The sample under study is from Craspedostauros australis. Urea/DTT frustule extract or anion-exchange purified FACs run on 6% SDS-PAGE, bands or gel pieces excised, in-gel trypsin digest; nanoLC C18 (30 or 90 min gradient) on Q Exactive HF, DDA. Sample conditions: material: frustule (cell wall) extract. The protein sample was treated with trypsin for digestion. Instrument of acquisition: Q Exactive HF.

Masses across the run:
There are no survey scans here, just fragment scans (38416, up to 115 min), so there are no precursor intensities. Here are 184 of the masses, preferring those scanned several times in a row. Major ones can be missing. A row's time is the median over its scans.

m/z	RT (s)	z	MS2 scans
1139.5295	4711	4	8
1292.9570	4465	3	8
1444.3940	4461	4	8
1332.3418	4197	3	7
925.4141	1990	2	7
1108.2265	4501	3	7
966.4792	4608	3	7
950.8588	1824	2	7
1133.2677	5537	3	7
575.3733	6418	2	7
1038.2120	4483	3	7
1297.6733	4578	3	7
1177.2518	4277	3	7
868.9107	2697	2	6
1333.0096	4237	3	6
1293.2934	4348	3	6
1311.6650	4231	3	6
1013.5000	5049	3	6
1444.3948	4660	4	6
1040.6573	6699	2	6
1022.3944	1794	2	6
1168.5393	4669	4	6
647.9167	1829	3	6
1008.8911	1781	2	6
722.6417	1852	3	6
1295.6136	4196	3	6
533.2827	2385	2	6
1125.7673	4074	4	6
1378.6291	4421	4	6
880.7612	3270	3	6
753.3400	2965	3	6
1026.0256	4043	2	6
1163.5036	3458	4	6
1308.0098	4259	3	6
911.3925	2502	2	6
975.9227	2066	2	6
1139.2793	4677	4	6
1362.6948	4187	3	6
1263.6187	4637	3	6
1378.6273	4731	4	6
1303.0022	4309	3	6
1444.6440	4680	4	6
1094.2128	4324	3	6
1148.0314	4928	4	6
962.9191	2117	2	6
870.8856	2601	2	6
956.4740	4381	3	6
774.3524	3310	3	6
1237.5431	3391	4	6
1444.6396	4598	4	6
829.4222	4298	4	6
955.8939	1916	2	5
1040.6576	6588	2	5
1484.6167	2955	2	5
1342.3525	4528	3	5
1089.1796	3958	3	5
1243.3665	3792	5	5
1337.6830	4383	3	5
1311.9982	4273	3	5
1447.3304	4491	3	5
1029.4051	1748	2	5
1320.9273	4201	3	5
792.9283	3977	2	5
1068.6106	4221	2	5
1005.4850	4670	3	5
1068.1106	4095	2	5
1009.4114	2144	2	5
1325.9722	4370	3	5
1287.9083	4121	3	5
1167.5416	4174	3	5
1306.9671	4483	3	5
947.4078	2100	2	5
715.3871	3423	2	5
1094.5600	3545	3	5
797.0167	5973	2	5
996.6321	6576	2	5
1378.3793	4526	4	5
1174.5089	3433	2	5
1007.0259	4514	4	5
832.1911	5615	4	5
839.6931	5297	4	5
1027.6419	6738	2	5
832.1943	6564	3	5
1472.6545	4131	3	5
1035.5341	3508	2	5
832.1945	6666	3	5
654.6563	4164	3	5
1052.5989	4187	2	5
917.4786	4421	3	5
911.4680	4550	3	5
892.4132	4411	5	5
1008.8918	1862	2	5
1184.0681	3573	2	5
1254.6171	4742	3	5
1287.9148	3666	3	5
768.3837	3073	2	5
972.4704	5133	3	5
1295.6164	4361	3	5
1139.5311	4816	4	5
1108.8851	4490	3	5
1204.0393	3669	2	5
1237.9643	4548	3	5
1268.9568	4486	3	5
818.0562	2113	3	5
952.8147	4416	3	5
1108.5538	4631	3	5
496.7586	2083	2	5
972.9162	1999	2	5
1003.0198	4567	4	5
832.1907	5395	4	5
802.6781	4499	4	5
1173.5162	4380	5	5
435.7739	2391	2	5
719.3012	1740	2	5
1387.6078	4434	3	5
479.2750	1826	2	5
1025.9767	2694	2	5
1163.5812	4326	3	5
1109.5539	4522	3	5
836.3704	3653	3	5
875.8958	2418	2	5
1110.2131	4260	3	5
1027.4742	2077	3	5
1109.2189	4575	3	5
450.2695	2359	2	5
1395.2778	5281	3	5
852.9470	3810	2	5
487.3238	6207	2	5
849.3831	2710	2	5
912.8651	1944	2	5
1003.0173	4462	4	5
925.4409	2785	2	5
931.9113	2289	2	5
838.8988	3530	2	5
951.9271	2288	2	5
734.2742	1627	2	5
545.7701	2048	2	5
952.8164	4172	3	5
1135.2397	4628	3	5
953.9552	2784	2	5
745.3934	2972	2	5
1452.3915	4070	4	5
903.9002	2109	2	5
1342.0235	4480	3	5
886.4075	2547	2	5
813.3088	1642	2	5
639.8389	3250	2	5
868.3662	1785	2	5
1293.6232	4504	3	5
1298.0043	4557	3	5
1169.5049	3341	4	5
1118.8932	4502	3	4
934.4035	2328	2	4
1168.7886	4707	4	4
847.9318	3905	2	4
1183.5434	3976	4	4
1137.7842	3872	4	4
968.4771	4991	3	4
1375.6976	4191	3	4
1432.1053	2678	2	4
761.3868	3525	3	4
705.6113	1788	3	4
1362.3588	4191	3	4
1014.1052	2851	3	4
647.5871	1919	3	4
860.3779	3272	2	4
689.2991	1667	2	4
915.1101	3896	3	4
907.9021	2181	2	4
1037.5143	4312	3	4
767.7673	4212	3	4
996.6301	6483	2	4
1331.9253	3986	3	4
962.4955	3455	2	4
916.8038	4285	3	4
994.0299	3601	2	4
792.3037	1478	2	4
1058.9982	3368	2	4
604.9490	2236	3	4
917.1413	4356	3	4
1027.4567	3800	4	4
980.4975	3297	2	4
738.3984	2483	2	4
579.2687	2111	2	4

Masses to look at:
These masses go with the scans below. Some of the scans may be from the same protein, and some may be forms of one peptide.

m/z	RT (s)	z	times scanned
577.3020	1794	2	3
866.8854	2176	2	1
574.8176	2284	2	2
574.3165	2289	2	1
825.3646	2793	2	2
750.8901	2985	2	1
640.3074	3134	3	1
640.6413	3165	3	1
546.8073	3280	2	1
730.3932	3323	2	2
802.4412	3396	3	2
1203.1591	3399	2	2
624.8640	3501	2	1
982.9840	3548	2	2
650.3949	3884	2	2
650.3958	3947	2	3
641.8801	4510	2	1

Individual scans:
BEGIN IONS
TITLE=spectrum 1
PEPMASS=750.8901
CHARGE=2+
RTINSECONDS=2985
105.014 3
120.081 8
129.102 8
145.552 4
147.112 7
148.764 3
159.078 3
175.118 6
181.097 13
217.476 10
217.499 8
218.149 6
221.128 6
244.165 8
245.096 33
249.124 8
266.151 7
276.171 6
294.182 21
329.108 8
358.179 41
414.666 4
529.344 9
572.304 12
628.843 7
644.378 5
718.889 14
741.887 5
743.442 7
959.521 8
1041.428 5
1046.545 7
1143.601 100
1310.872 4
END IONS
Peaks accounted for:
- y1 +R, 175.118
- y5, 529.344
- y6 +D, 644.378
- y7 +V, 743.442
- y9 +SE, 959.521
- y10 +S, 1046.545
- y11 +P, 1143.601
- y11^2, 572.304
- y12^2 +L, 628.843
- b2 +M(+15.99)P, 245.096
- b3 +L, 358.179
- b2-CH4SO, 181.097
- b3-CH4SO, 294.182
- parent-CH4SO^2, 718.889
- parent-H2O^2, 741.887
Leading candidate: M(+15.99)PLPSSEVDALVAR (99%)
Source protein: 3-hydroxyacyl-CoA dehydrogenase C-terminal domain-containing protein (CAUS1442_LOCUS1175, A0A7R9WM46)

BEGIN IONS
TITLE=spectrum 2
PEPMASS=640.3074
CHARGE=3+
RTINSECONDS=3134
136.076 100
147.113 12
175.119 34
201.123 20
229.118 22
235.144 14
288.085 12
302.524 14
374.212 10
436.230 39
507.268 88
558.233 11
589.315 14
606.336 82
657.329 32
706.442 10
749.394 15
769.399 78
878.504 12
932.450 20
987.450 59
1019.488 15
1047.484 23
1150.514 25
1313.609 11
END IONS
Peaks accounted for:
- y1 +R, 175.119
- y3 +FN, 436.230
- y4 +A, 507.268
- y5 +V, 606.336
- y6 +Y, 769.399
- y8 +DY, 1047.484
- b6, 657.329
- b9 +SQD, 987.450
- b10 +Y, 1150.514
- y5-NH3, 589.315
- immonium Y, 136.076
Leading candidate: IRDTGNSQDYYVAFNR (99%)
Source protein: Uncharacterized protein (CAUS1442_LOCUS2442, A0A7R9ZK29)

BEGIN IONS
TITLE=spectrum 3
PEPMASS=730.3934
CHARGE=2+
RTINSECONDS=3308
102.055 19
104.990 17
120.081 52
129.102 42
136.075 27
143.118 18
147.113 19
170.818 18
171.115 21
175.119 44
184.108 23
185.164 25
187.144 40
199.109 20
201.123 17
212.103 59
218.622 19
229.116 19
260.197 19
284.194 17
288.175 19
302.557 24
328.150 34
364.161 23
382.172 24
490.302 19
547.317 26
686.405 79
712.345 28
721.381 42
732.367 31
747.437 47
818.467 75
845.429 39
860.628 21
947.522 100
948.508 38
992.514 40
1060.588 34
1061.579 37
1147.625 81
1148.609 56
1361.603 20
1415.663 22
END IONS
Peaks accounted for:
- y1 +R, 175.119
- y5, 547.317
- y7 +SL, 747.437
- y8 +A, 818.467
- y9 +E, 947.522
- y10 +L, 1060.588
- y11 +S, 1147.625
- b2 +NP, 212.103
- b4-H2O, 382.172
- a2, 184.108
- parent-H2O^2, 721.381
- immonium E, 102.055
Leading candidate: NPTSLEASLTSALR (99%)
Source protein: Uncharacterized protein (CAUS1442_LOCUS3011, A0A7R9WRP0)

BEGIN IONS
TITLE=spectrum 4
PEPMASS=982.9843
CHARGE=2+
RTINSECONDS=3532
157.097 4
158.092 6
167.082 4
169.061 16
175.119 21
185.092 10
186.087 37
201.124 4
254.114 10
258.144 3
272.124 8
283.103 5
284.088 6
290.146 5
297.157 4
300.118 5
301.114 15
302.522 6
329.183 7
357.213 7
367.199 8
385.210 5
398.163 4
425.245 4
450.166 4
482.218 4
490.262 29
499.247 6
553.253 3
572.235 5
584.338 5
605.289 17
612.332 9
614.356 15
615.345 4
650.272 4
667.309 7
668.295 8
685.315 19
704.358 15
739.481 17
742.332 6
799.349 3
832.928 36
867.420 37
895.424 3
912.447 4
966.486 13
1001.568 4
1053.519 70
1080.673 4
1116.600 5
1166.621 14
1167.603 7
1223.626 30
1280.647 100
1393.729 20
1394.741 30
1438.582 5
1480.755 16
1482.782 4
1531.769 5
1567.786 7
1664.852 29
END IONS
Peaks accounted for:
- y1 +R, 175.119
- y2 +D, 290.146
- y4 +SI, 490.262
- y5 +D, 605.289
- y6 +V, 704.358
- y7 +Y, 867.420
- y8 +V, 966.486
- y9 +S, 1053.519
- y11 +GI, 1223.626
- y12 +G, 1280.647
- y13 +L, 1393.729
- y14 +S, 1480.755
- y15 +S, 1567.786
- y16 +P, 1664.852
- y16^2, 832.928
- b2 +NA, 186.087
- b3 +D, 301.114
- b4 +P, 398.163
- b6 +SS, 572.235
- b7 +L, 685.315
- b8 +G, 742.332
- b9 +G, 799.349
- b10 +I, 912.447
- b2-NH3, 169.061
- b3-H2O, 283.103
- b3-NH3, 284.088
- b7-H2O, 667.309
- b7-NH3, 668.295
- b10-NH3, 895.424
- a2, 158.092
- int(PS-CO), 157.097
- int(PS-H2O), 167.082
- int(PS), 185.092
- int(SL), 201.124
- int(PSS-H2O), 254.114
- int(SLG), 258.144
- int(PSS), 272.124
- int(DPS), 300.118
- int(GISV), 357.213
- int(PSSL), 385.210
- int(PSSLGG), 499.247
- y13 M+1, 1394.741
Leading candidate: NADPSSLGGISVYVDSIDR (99%)
Source protein: Uncharacterized protein (CAUS1442_LOCUS2442, A0A7R9ZK29)

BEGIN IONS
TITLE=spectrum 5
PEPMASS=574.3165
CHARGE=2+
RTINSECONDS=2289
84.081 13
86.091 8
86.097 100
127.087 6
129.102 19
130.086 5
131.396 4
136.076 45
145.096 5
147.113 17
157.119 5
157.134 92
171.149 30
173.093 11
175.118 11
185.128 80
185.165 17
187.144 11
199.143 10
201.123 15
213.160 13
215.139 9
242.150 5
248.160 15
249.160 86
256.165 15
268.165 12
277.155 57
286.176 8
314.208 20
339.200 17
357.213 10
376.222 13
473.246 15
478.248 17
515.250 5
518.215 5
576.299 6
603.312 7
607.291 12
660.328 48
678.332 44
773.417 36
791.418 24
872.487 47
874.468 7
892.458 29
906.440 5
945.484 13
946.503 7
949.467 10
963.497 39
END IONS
Peaks accounted for:
- y1 +K, 147.113
- y2 +T, 248.160
- y4 +TE, 478.248
- y5 +E, 607.291
- y6 +A, 678.332
- y7 +L, 791.418
- y8 +T, 892.458
- y9 +A, 963.497
- b2 +AL, 185.128
- b3 +A, 256.165
- b4 +T, 357.213
- y1-H2O, 129.102
- y1-NH3, 130.086
- y6-H2O, 660.328
- y9-H2O, 945.484
- y9-H2O^2, 473.246
- b4-H2O, 339.200
- a2, 157.134
- int(AT-CO), 145.096
- int(AT), 173.093
- int(TL-CO), 187.144
- int(TL), 215.139
- int(LAT-H2O), 268.165
- int(LAT), 286.176
- immonium K-NH3, 84.081
- immonium L/I, 86.097
Leading candidate: ALATLAETETK (99%)
Source protein: Uncharacterized protein (CAUS1442_LOCUS5589, A0A7R9ZM86)

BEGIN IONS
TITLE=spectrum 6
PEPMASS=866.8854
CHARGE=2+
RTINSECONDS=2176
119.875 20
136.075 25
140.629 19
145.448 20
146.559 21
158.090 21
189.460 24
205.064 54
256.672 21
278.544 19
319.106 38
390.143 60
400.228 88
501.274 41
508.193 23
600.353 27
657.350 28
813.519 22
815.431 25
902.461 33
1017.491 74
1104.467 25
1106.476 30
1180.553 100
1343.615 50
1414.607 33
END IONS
Peaks accounted for:
- y3 +PQR, 400.228
- y4 +T, 501.274
- y7 +SQV, 815.431
- y8 +S, 902.461
- y9 +D, 1017.491
- y10 +Y, 1180.553
- y11 +Y, 1343.615
- b2 +M(+15.99)G, 205.064
- b3 +N, 319.106
- b4 +A, 390.143
- y1-NH3, 158.090
- immonium Y, 136.075
Leading candidate: M(+15.99)GNAYYDSSQVTPQR (99%)
Source protein: Uncharacterized protein (CAUS1442_LOCUS9371, A0A7R9ZML6)

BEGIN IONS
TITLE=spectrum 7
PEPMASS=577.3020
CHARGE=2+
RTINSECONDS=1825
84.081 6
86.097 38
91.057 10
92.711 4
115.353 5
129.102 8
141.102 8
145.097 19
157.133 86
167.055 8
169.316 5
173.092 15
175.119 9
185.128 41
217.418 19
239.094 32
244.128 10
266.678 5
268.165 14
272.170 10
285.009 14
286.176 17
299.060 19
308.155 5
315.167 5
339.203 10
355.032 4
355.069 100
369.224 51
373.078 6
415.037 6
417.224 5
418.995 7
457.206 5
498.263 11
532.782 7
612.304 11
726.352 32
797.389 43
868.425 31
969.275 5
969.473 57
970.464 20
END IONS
Peaks accounted for:
- y1 +R, 175.119
- y2 +P, 272.170
- y3 +P, 369.224
- y4 +E, 498.263
- y5 +N, 612.304
- y6 +N, 726.352
- y7 +A, 797.389
- y8 +A, 868.425
- y9 +T, 969.473
- b2 +AI, 185.128
- b3 +T, 286.176
- y10-H2O^2, 532.782
- b3-H2O, 268.165
- b4-H2O, 339.203
- a2, 157.133
- int(TA-CO), 145.097
- int(TA), 173.092
- int(TAA), 244.128
- immonium L/I, 86.097
Leading candidate: AITAANNEPPR (99%)
Source protein: Uncharacterized protein (CAUS1442_LOCUS3011, A0A7R9WRP0)

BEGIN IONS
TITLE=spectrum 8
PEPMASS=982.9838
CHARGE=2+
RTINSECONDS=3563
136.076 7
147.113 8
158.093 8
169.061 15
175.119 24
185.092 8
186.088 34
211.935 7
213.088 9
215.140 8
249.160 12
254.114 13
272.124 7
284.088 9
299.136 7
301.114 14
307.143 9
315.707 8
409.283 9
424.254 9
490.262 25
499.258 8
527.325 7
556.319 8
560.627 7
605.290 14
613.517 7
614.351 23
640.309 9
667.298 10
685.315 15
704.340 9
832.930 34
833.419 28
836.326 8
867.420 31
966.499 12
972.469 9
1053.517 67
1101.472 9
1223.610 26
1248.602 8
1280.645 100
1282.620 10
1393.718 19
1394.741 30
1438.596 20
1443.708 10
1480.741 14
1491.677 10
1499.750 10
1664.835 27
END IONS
The same precursor as scan 4. The peaks in common include that scan's y8, y9, y11, y12, y13, y14, y16 and y16^2.
Peaks accounted for:
- y1 +R, 175.119
- y4 +SID, 490.262
- y5 +D, 605.290
- y7 +YV, 867.420
- y8 +V, 966.499
- y9 +S, 1053.517
- y11 +GI, 1223.610
- y12 +G, 1280.645
- y13 +L, 1393.718
- y14 +S, 1480.741
- y16 +PS, 1664.835
- y16^2, 832.930
- b2 +NA, 186.088
- b3 +D, 301.114
- b7, 685.315
- b2-NH3, 169.061
- b3-NH3, 284.088
- b7-H2O, 667.298
- a2, 158.093
- int(PS), 185.092
- int(DP), 213.088
- int(PSS-H2O), 254.114
- int(PSS), 272.124
- immonium Y, 136.076
Leading candidate: NADPSSLGGISVYVDSIDR (99%)
Source protein: Uncharacterized protein (CAUS1442_LOCUS2442, A0A7R9ZK29)

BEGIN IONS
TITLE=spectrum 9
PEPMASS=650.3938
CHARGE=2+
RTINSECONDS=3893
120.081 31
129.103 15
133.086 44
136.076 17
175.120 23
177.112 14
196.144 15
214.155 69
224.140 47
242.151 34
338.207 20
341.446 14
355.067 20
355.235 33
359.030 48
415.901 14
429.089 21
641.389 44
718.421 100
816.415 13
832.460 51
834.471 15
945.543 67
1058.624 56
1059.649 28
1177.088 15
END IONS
Peaks accounted for:
- y1 +R, 175.120
- y6, 718.421
- y7 +N, 832.460
- y8 +L, 945.543
- y9 +I, 1058.624
- b2 +QL, 242.151
- b3 +I, 355.235
- b2-H2O, 224.140
- b3-NH3, 338.207
- a2, 214.155
- parent-H2O^2, 641.389
- immonium F, 120.081
Leading candidate: QLILNPVSLFR (99%)
Source protein: Uncharacterized protein (CAUS1442_LOCUS3011, A0A7R9WRP0)

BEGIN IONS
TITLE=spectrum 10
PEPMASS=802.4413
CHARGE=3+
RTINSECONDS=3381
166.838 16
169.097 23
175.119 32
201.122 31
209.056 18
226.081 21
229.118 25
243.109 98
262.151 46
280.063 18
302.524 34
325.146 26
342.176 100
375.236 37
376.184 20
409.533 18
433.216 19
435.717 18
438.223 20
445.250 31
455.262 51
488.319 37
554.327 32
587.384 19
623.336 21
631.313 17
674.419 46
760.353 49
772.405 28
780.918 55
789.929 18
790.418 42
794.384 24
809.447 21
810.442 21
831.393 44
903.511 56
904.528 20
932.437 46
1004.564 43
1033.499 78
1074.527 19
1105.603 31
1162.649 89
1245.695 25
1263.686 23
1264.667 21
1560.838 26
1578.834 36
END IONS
Peaks accounted for:
- y1 +R, 175.119
- y2 +S, 262.151
- y3 +L, 375.236
- y4 +L, 488.319
- y5 +V, 587.384
- y6 +S, 674.419
- y8 +TQ, 903.511
- y9 +T, 1004.564
- y10 +T, 1105.603
- y11 +G, 1162.649
- y12 +T, 1263.686
- y15 +PAF, 1578.834
- y15^2, 789.929
- b2 +NQ, 243.109
- b3 +V, 342.176
- b4 +L, 455.262
- b5 +V, 554.327
- y12-H2O, 1245.695
- y12-H2O^2, 623.336
- y15-H2O, 1560.838
- y15-H2O^2, 780.918
- b2-NH3, 226.081
- b3-NH3, 325.146
- b8-H2O, 809.447
- b8-NH3, 810.442
- int(AP), 169.097
- int(VT), 201.122
Leading candidate: NQVLVTTAPAFTGTTTQSVLLSR (99%)
Source protein: Uncharacterized protein (CAUS1442_LOCUS2442, A0A7R9ZK29)

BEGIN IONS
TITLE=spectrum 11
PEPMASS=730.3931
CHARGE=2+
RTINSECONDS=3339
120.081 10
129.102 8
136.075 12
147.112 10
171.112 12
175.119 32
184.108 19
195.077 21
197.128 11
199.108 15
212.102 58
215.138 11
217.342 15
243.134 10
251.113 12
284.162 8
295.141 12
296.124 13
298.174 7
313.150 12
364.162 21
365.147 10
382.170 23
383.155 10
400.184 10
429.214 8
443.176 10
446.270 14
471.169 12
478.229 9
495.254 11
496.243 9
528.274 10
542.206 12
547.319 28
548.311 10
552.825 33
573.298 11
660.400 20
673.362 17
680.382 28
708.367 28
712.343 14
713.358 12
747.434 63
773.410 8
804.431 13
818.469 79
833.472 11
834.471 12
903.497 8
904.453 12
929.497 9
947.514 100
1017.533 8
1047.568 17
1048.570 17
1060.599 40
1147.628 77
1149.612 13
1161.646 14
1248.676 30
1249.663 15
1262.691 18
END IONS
Same precursor as scan 3. Recurring here: scan 3's b2, y1, y5, y7, y8, y9, y10 and y11.
Peaks accounted for:
- y1 +R, 175.119
- y4 +SAL, 446.270
- y5 +T, 547.319
- y6 +L, 660.400
- y7 +S, 747.434
- y8 +A, 818.469
- y9 +E, 947.514
- y10 +L, 1060.599
- y11 +S, 1147.628
- y12 +T, 1248.676
- y13^2 +P, 673.362
- b2 +NP, 212.102
- b3 +T, 313.150
- b4 +S, 400.184
- y9-H2O, 929.497
- b2-NH3, 195.077
- b3-H2O, 295.141
- b3-NH3, 296.124
- b4-H2O, 382.170
- b4-NH3, 383.155
- b5-H2O, 495.254
- b5-NH3, 496.243
- a2, 184.108
- int(PT-CO), 171.112
- int(LT-H2O), 197.128
- int(PT), 199.108
- int(LT), 215.138
- int(LE), 243.134
Leading candidate: NPTSLEASLTSALR (99%)
Source protein: Uncharacterized protein (CAUS1442_LOCUS3011, A0A7R9WRP0)

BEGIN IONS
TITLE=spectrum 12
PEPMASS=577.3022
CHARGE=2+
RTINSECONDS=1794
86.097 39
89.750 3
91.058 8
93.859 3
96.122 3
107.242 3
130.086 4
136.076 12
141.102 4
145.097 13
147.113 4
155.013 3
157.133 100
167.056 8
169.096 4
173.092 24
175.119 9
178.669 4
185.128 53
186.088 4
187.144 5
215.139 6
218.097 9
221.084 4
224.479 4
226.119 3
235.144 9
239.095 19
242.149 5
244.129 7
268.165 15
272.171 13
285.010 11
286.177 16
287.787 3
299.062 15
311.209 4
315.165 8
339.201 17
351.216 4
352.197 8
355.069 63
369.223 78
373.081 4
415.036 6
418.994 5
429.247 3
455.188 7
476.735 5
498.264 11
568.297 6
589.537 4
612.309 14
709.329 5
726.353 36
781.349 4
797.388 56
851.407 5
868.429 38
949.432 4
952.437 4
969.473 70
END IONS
Same precursor as scan 7. Shared peaks include that scan's y2, y3, y4, y5, y6, y7, y8 and y9.
Peaks accounted for:
- y1 +R, 175.119
- y2 +P, 272.171
- y3 +P, 369.223
- y4 +E, 498.264
- y5 +N, 612.309
- y6 +N, 726.353
- y7 +A, 797.388
- y8 +A, 868.429
- y9 +T, 969.473
- b2 +AI, 185.128
- b3 +T, 286.177
- y3-H2O, 351.216
- y3-NH3, 352.197
- y6-NH3, 709.329
- y8-NH3, 851.407
- b3-H2O, 268.165
- b4-H2O, 339.201
- a2, 157.133
- parent-H2O^2, 568.297
- int(TA-CO), 145.097
- int(TA), 173.092
- int(AN), 186.088
- int(IT-CO), 187.144
- int(IT), 215.139
- int(TAA-H2O), 226.119
- int(TAA), 244.129
- int(NNEP), 455.188
- immonium L/I, 86.097
Leading candidate: AITAANNEPPR (99%)
Source protein: Uncharacterized protein (CAUS1442_LOCUS3011, A0A7R9WRP0)

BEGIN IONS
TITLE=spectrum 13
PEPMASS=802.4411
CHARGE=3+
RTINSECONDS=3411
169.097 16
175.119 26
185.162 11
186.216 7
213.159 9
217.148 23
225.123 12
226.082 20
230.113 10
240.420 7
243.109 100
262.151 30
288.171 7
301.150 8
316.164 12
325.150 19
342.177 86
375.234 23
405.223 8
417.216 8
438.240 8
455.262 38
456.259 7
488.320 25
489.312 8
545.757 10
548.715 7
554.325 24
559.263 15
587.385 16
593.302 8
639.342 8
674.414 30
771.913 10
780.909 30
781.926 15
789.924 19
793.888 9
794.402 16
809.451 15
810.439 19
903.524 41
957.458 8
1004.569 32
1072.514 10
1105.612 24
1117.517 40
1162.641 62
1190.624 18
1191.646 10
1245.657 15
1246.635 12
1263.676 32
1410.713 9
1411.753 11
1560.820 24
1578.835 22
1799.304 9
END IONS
The same precursor as scan 10. Shared peaks include that scan's y6, y8, y9, y10, y11, y12, y15 and y15^2.
Peaks accounted for:
- y1 +R, 175.119
- y2 +S, 262.151
- y3 +L, 375.234
- y4 +L, 488.320
- y5 +V, 587.385
- y6 +S, 674.414
- y8 +TQ, 903.524
- y9 +T, 1004.569
- y10 +T, 1105.612
- y11 +G, 1162.641
- y12 +T, 1263.676
- y15 +PAF, 1578.835
- y15^2, 789.924
- b2 +NQ, 243.109
- b3 +V, 342.177
- b4 +L, 455.262
- b5 +V, 554.325
- y12-H2O, 1245.657
- y15-H2O, 1560.820
- y15-H2O^2, 780.909
- b2-NH3, 226.082
- b3-NH3, 325.150
- b4-NH3, 438.240
- b8-H2O, 809.451
- b8-NH3, 810.439
- int(AP), 169.097
- int(VL-CO), 185.162
- int(VL), 213.159
- int(TQ), 230.113
- int(PAF), 316.164
Leading candidate: NQVLVTTAPAFTGTTTQSVLLSR (99%)
Source protein: Uncharacterized protein (CAUS1442_LOCUS2442, A0A7R9ZK29)

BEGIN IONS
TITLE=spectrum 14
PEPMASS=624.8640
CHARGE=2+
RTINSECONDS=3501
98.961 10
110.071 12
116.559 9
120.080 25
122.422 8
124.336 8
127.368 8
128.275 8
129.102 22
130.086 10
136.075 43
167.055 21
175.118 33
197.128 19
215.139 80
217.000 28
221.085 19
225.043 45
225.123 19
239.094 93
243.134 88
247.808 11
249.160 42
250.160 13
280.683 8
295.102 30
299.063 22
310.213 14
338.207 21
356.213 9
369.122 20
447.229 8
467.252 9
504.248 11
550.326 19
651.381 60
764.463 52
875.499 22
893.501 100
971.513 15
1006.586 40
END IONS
Peaks accounted for:
- y1 +R, 175.118
- y4 +YIV, 550.326
- y5 +T, 651.381
- y6 +L, 764.463
- y7 +E, 893.501
- y8 +I, 1006.586
- b2 +EL, 243.134
- b3 +I, 356.213
- y7-H2O, 875.499
- b2-H2O, 225.123
- b3-H2O, 338.207
- b4-H2O, 467.252
- a2, 215.139
- immonium Y, 136.075
Leading candidate: ELIELTYIVR (98%)
Source protein: Uncharacterized protein (CAUS1442_LOCUS3011, A0A7R9WRP0)

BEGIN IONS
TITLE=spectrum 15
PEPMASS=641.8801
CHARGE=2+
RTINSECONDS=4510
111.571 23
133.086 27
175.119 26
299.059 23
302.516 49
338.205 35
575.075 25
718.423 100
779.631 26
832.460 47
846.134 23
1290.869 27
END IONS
Compared with scan 9, the neutral mass is about 17.03 Da lighter. Recurring here: scan 9's y1, y6 and y7. Moved by the same mass: scan 9's b3 to 338.205.
Peaks accounted for:
- y1 +R, 175.119
- y6, 718.423
- y7 +N, 832.460
- b3 +(-17.03)-QLI, 338.205
Leading candidate: (-17.03)-QLILNPVSLFR (90%)
Source protein: Uncharacterized protein (CAUS1442_LOCUS3011, A0A7R9WRP0)

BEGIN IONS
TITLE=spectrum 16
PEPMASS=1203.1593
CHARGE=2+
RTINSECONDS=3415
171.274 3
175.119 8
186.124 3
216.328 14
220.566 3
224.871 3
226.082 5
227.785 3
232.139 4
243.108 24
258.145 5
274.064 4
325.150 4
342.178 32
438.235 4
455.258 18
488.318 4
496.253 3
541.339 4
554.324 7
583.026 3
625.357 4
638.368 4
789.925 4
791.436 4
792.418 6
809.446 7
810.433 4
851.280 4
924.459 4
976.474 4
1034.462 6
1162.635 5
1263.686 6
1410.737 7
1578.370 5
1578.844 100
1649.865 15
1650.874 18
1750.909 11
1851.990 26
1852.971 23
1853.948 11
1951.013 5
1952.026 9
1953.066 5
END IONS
The same neutral mass as scan 10, at another charge. Shared peaks include that scan's b4, b5, y1, y4, y11, y12, y15 and y15^2.
Peaks accounted for:
- y1 +R, 175.119
- y4 +LLS, 488.318
- y11, 1162.635
- y12 +T, 1263.686
- y13 +F, 1410.737
- y15 +PA, 1578.844
- y15^2, 789.925
- y16 +A, 1649.865
- y17 +T, 1750.909
- y18 +T, 1851.990
- y19 +V, 1951.013
- b2 +NQ, 243.108
- b3 +V, 342.178
- b4 +L, 455.258
- b5 +V, 554.324
- b2-NH3, 226.082
- b3-NH3, 325.150
- b4-NH3, 438.235
- b8-H2O, 809.446
- b8-NH3, 810.433
- y16 M+1, 1650.874
- y19 M+1, 1952.026
Leading candidate: NQVLVTTAPAFTGTTTQSVLLSR (99%)
Source protein: Uncharacterized protein (CAUS1442_LOCUS2442, A0A7R9ZK29)

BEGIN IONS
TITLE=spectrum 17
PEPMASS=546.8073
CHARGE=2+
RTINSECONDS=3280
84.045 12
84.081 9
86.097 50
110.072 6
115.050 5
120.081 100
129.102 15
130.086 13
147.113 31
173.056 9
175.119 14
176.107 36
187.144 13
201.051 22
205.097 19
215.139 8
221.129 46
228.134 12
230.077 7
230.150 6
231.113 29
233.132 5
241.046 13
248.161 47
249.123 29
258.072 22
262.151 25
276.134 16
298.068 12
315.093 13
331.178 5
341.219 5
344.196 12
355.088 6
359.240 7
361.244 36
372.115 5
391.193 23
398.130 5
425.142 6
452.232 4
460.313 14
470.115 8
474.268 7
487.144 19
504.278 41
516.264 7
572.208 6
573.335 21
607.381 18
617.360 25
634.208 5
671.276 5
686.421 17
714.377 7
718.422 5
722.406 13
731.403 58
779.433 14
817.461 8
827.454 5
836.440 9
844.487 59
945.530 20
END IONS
Peaks accounted for:
- y1 +R, 175.119
- y2 +S, 262.151
- y3 +E, 391.193
- y4 +L, 504.278
- y5 +L, 617.360
- y6 +N, 731.403
- y7 +L, 844.487
- y8 +T, 945.530
- b2 +FT, 249.123
- y6-NH3, 714.377
- y7-NH3, 827.454
- b2-H2O, 231.113
- b3-H2O, 344.196
- a2, 221.129
- int(TL-CO), 187.144
- int(TL), 215.139
- int(LN), 228.134
- int(LNL), 341.219
- immonium E-H2O, 84.045
- immonium L/I, 86.097
- immonium F, 120.081
Leading candidate: FTLNLLESR (99%)
Source protein: Uncharacterized protein (CAUS1442_LOCUS3011, A0A7R9WRP0)

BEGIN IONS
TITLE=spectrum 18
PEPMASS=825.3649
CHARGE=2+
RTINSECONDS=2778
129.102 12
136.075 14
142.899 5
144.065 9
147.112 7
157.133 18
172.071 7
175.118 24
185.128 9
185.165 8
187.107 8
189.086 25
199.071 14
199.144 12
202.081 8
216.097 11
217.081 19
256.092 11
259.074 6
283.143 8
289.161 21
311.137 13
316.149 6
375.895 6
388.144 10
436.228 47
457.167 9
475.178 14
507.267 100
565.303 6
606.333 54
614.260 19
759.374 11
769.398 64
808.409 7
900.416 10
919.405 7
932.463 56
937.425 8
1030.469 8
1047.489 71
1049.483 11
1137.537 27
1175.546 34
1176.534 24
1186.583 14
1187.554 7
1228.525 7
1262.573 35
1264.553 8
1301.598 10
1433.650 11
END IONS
Relative to scan 2, the neutral mass is about 269.19 Da lighter. The peaks in common include that scan's y1, y3, y4, y5, y6 and y8. Shifted by that mass: scan 2's b6 to 388.144 (b4 here).
Peaks accounted for:
- y1 +R, 175.118
- y2 +N, 289.161
- y3 +F, 436.228
- y4 +A, 507.267
- y5 +V, 606.333
- y6 +Y, 769.398
- y7 +Y, 932.463
- y8 +D, 1047.489
- y9 +Q, 1175.546
- y10 +S, 1262.573
- y12 +GN, 1433.650
- b2 +DT, 217.081
- b4 +GN, 388.144
- b5 +S, 475.178
- y8-NH3, 1030.469
- b2-H2O, 199.071
- b3-H2O, 256.092
- b5-H2O, 457.167
- a2, 189.086
- int(GN), 172.071
- int(NS), 202.081
- int(SQ), 216.097
- immonium Y, 136.075
Leading candidate: DTGNSQDYYVAFNR (99%)
Source protein: Uncharacterized protein (CAUS1442_LOCUS2442, A0A7R9ZK29)

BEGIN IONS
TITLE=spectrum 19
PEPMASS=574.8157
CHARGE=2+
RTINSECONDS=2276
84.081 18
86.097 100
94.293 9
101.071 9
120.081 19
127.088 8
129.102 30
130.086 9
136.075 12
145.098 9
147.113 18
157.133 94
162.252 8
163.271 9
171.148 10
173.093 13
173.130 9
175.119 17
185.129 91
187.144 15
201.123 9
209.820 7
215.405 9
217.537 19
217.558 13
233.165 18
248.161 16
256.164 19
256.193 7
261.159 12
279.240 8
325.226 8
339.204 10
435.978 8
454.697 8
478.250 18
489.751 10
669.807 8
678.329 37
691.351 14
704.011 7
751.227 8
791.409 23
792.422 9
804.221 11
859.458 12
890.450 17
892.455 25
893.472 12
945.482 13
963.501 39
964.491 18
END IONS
Peaks accounted for:
- y1 +K, 147.113
- y2 +T, 248.161
- y4 +TE, 478.250
- y6 +AE, 678.329
- y7 +L, 791.409
- y8 +T, 892.455
- y9 +A, 963.501
- b2 +AL, 185.129
- b3 +A, 256.164
- y1-H2O, 129.102
- y1-NH3, 130.086
- y9-H2O, 945.482
- b4-H2O, 339.204
- a2, 157.133
- int(AT-CO), 145.098
- int(AT), 173.093
- immonium K-NH3, 84.081
- immonium L/I, 86.097
Leading candidate: ALATLAETETK isolated at M+1 (99%)
Source protein: Uncharacterized protein (CAUS1442_LOCUS5589, A0A7R9ZM86)

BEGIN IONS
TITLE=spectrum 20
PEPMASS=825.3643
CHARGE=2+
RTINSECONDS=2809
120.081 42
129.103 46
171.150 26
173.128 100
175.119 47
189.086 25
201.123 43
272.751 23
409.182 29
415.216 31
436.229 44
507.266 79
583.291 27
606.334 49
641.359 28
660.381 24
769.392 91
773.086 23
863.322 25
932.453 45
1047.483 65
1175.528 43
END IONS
The same precursor as scan 18. The peaks in common include that scan's y1, y3, y4, y5, y6, y7, y8 and y9.
Peaks accounted for:
- y1 +R, 175.119
- y3 +FN, 436.229
- y4 +A, 507.266
- y5 +V, 606.334
- y6 +Y, 769.392
- y7 +Y, 932.453
- y8 +D, 1047.483
- y9 +Q, 1175.528
- b8-H2O, 863.322
- a2, 189.086
- immonium F, 120.081
Leading candidate: DTGNSQDYYVAFNR (99%)
Source protein: Uncharacterized protein (CAUS1442_LOCUS2442, A0A7R9ZK29)

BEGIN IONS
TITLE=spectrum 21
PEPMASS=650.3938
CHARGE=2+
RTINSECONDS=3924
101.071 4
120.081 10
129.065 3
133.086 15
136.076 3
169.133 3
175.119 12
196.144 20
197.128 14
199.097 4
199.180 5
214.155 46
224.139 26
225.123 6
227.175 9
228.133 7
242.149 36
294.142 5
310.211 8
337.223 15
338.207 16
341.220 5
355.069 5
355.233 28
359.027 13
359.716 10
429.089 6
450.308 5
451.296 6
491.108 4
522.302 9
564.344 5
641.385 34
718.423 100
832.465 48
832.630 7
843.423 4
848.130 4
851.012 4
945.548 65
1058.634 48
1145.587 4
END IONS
Same precursor as scan 9. Shared peaks include that scan's b2, b3, y1, y6, y7, y8 and y9.
Peaks accounted for:
- y1 +R, 175.119
- y4 +SLF, 522.302
- y6 +PV, 718.423
- y6^2, 359.716
- y7 +N, 832.465
- y8 +L, 945.548
- y9 +I, 1058.634
- b2 +QL, 242.149
- b3 +I, 355.233
- b2-H2O, 224.139
- b2-NH3, 225.123
- b3-H2O, 337.223
- b3-NH3, 338.207
- b4-H2O, 450.308
- b5-H2O, 564.344
- a1, 101.071
- a2, 214.155
- parent-H2O^2, 641.385
- int(PV-CO), 169.133
- int(PV), 197.128
- int(LI-CO), 199.180
- int(LI), 227.175
- int(LN), 228.133
- int(ILN), 341.220
- immonium F, 120.081
Leading candidate: QLILNPVSLFR (99%)
Source protein: Uncharacterized protein (CAUS1442_LOCUS3011, A0A7R9WRP0)

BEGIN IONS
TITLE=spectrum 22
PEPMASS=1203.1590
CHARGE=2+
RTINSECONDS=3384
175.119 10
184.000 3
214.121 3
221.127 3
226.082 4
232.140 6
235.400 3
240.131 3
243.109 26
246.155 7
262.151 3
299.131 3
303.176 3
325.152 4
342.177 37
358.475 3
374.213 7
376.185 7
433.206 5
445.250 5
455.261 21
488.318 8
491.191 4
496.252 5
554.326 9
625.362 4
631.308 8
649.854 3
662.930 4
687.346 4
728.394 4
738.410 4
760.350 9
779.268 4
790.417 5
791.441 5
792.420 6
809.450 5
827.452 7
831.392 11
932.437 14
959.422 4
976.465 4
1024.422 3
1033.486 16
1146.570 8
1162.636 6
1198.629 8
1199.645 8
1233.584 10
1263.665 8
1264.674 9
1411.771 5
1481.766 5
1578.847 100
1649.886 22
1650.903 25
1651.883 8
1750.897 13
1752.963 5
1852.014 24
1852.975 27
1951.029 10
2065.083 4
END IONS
The same precursor as scan 16. Recurring here: scan 16's b4, b5, y1, y4, y11, y15, y16 and y19.
Peaks accounted for:
- y1 +R, 175.119
- y2 +S, 262.151
- y4 +LL, 488.318
- y11, 1162.636
- y15, 1578.847
- y16 +A, 1649.886
- y19 +VTT, 1951.029
- b2 +NQ, 243.109
- b3 +V, 342.177
- b4 +L, 455.261
- b5 +V, 554.326
- b8 +TTA, 827.452
- b2-NH3, 226.082
- b3-NH3, 325.152
- b7-H2O, 738.410
- b8-H2O, 809.450
- y16 M+1, 1650.903
Leading candidate: NQVLVTTAPAFTGTTTQSVLLSR (99%)
Source protein: Uncharacterized protein (CAUS1442_LOCUS2442, A0A7R9ZK29)

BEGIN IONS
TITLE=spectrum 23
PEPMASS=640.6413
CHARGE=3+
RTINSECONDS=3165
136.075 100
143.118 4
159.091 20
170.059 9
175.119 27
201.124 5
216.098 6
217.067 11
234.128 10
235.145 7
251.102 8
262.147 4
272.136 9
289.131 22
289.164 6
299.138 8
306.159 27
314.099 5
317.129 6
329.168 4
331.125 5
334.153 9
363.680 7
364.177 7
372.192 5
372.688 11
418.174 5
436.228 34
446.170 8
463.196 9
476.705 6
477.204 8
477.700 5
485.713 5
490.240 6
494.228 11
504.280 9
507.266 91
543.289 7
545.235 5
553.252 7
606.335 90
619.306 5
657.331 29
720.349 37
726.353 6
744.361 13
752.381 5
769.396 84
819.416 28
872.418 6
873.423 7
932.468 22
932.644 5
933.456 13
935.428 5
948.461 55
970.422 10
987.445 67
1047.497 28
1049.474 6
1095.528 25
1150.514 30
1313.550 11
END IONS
Peaks accounted for:
- y1 +R, 175.119
- y2 +N, 289.164
- y3 +F, 436.228
- y4 +A, 507.266
- y5 +V, 606.335
- y6 +Y, 769.396
- y7 +Y, 932.468
- y8 +D, 1047.497
- b5, 543.289
- b6 +N, 657.331
- b6^2, 329.168
- b7 +S, 744.361
- b7^2, 372.688
- b8 +Q, 872.418
- b9 +D, 987.445
- b9^2, 494.228
- b10 +Y, 1150.514
- y2-NH3, 272.136
- y4-NH3, 490.240
- y6-NH3, 752.381
- b7-H2O, 726.353
- b7-H2O^2, 363.680
- b7-NH3^2, 364.177
- b9-NH3, 970.422
- b9-NH3^2, 485.713
- int(SQ), 216.098
- int(SQD), 331.125
- immonium Y, 136.075
- b8 M+1, 873.423
Leading candidate: IRDTGNSQDYYVAFNR isolated at M+1 (99%)
Source protein: Uncharacterized protein (CAUS1442_LOCUS2442, A0A7R9ZK29)

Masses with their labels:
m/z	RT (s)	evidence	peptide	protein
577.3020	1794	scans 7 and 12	AITAANNEPPR	Uncharacterized protein (A0A7R9WRP0)
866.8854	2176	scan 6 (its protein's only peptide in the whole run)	M(+15.99)GNAYYDSSQVTPQR	Uncharacterized protein (A0A7R9ZML6) (rests on one peptide)
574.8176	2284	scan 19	ALATLAETETK isolated at M+1	Uncharacterized protein (A0A7R9ZM86)
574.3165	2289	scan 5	ALATLAETETK	Uncharacterized protein (A0A7R9ZM86)
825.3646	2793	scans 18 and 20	DTGNSQDYYVAFNR	Uncharacterized protein (A0A7R9ZK29)
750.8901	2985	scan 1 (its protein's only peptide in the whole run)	M(+15.99)PLPSSEVDALVAR	3-hydroxyacyl-CoA dehydrogenase C-terminal domain-containing protein (A0A7R9WM46) (rests on one peptide)
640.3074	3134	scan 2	IRDTGNSQDYYVAFNR	Uncharacterized protein (A0A7R9ZK29)
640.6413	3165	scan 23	IRDTGNSQDYYVAFNR isolated at M+1	Uncharacterized protein (A0A7R9ZK29)
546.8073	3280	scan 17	FTLNLLESR	Uncharacterized protein (A0A7R9WRP0)
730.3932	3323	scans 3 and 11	NPTSLEASLTSALR	Uncharacterized protein (A0A7R9WRP0)
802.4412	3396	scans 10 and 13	NQVLVTTAPAFTGTTTQSVLLSR	Uncharacterized protein (A0A7R9ZK29)
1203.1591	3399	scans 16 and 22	NQVLVTTAPAFTGTTTQSVLLSR	Uncharacterized protein (A0A7R9ZK29)
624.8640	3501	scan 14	ELIELTYIVR	Uncharacterized protein (A0A7R9WRP0)
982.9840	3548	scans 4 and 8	NADPSSLGGISVYVDSIDR	Uncharacterized protein (A0A7R9ZK29)
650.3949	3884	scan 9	QLILNPVSLFR	Uncharacterized protein (A0A7R9WRP0)
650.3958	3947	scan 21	QLILNPVSLFR	Uncharacterized protein (A0A7R9WRP0)
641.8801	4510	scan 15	(-17.03)-QLILNPVSLFR	Uncharacterized protein (A0A7R9WRP0)

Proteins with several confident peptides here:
- Scans 2, 4, 8, 10, 13, 16, 18, 20, 22 and 23: 4 peptides of Uncharacterized protein (CAUS1442_LOCUS2442, A0A7R9ZK29). These scans cover residues 13-28, 41-63 and 72-90 of its 114 residues.
- Scans 3, 7, 9, 11, 12, 14, 15, 17 and 21: 5 peptides of Uncharacterized protein (CAUS1442_LOCUS3011, A0A7R9WRP0). These scans cover residues 22-67 and 77-85 of its 117 residues.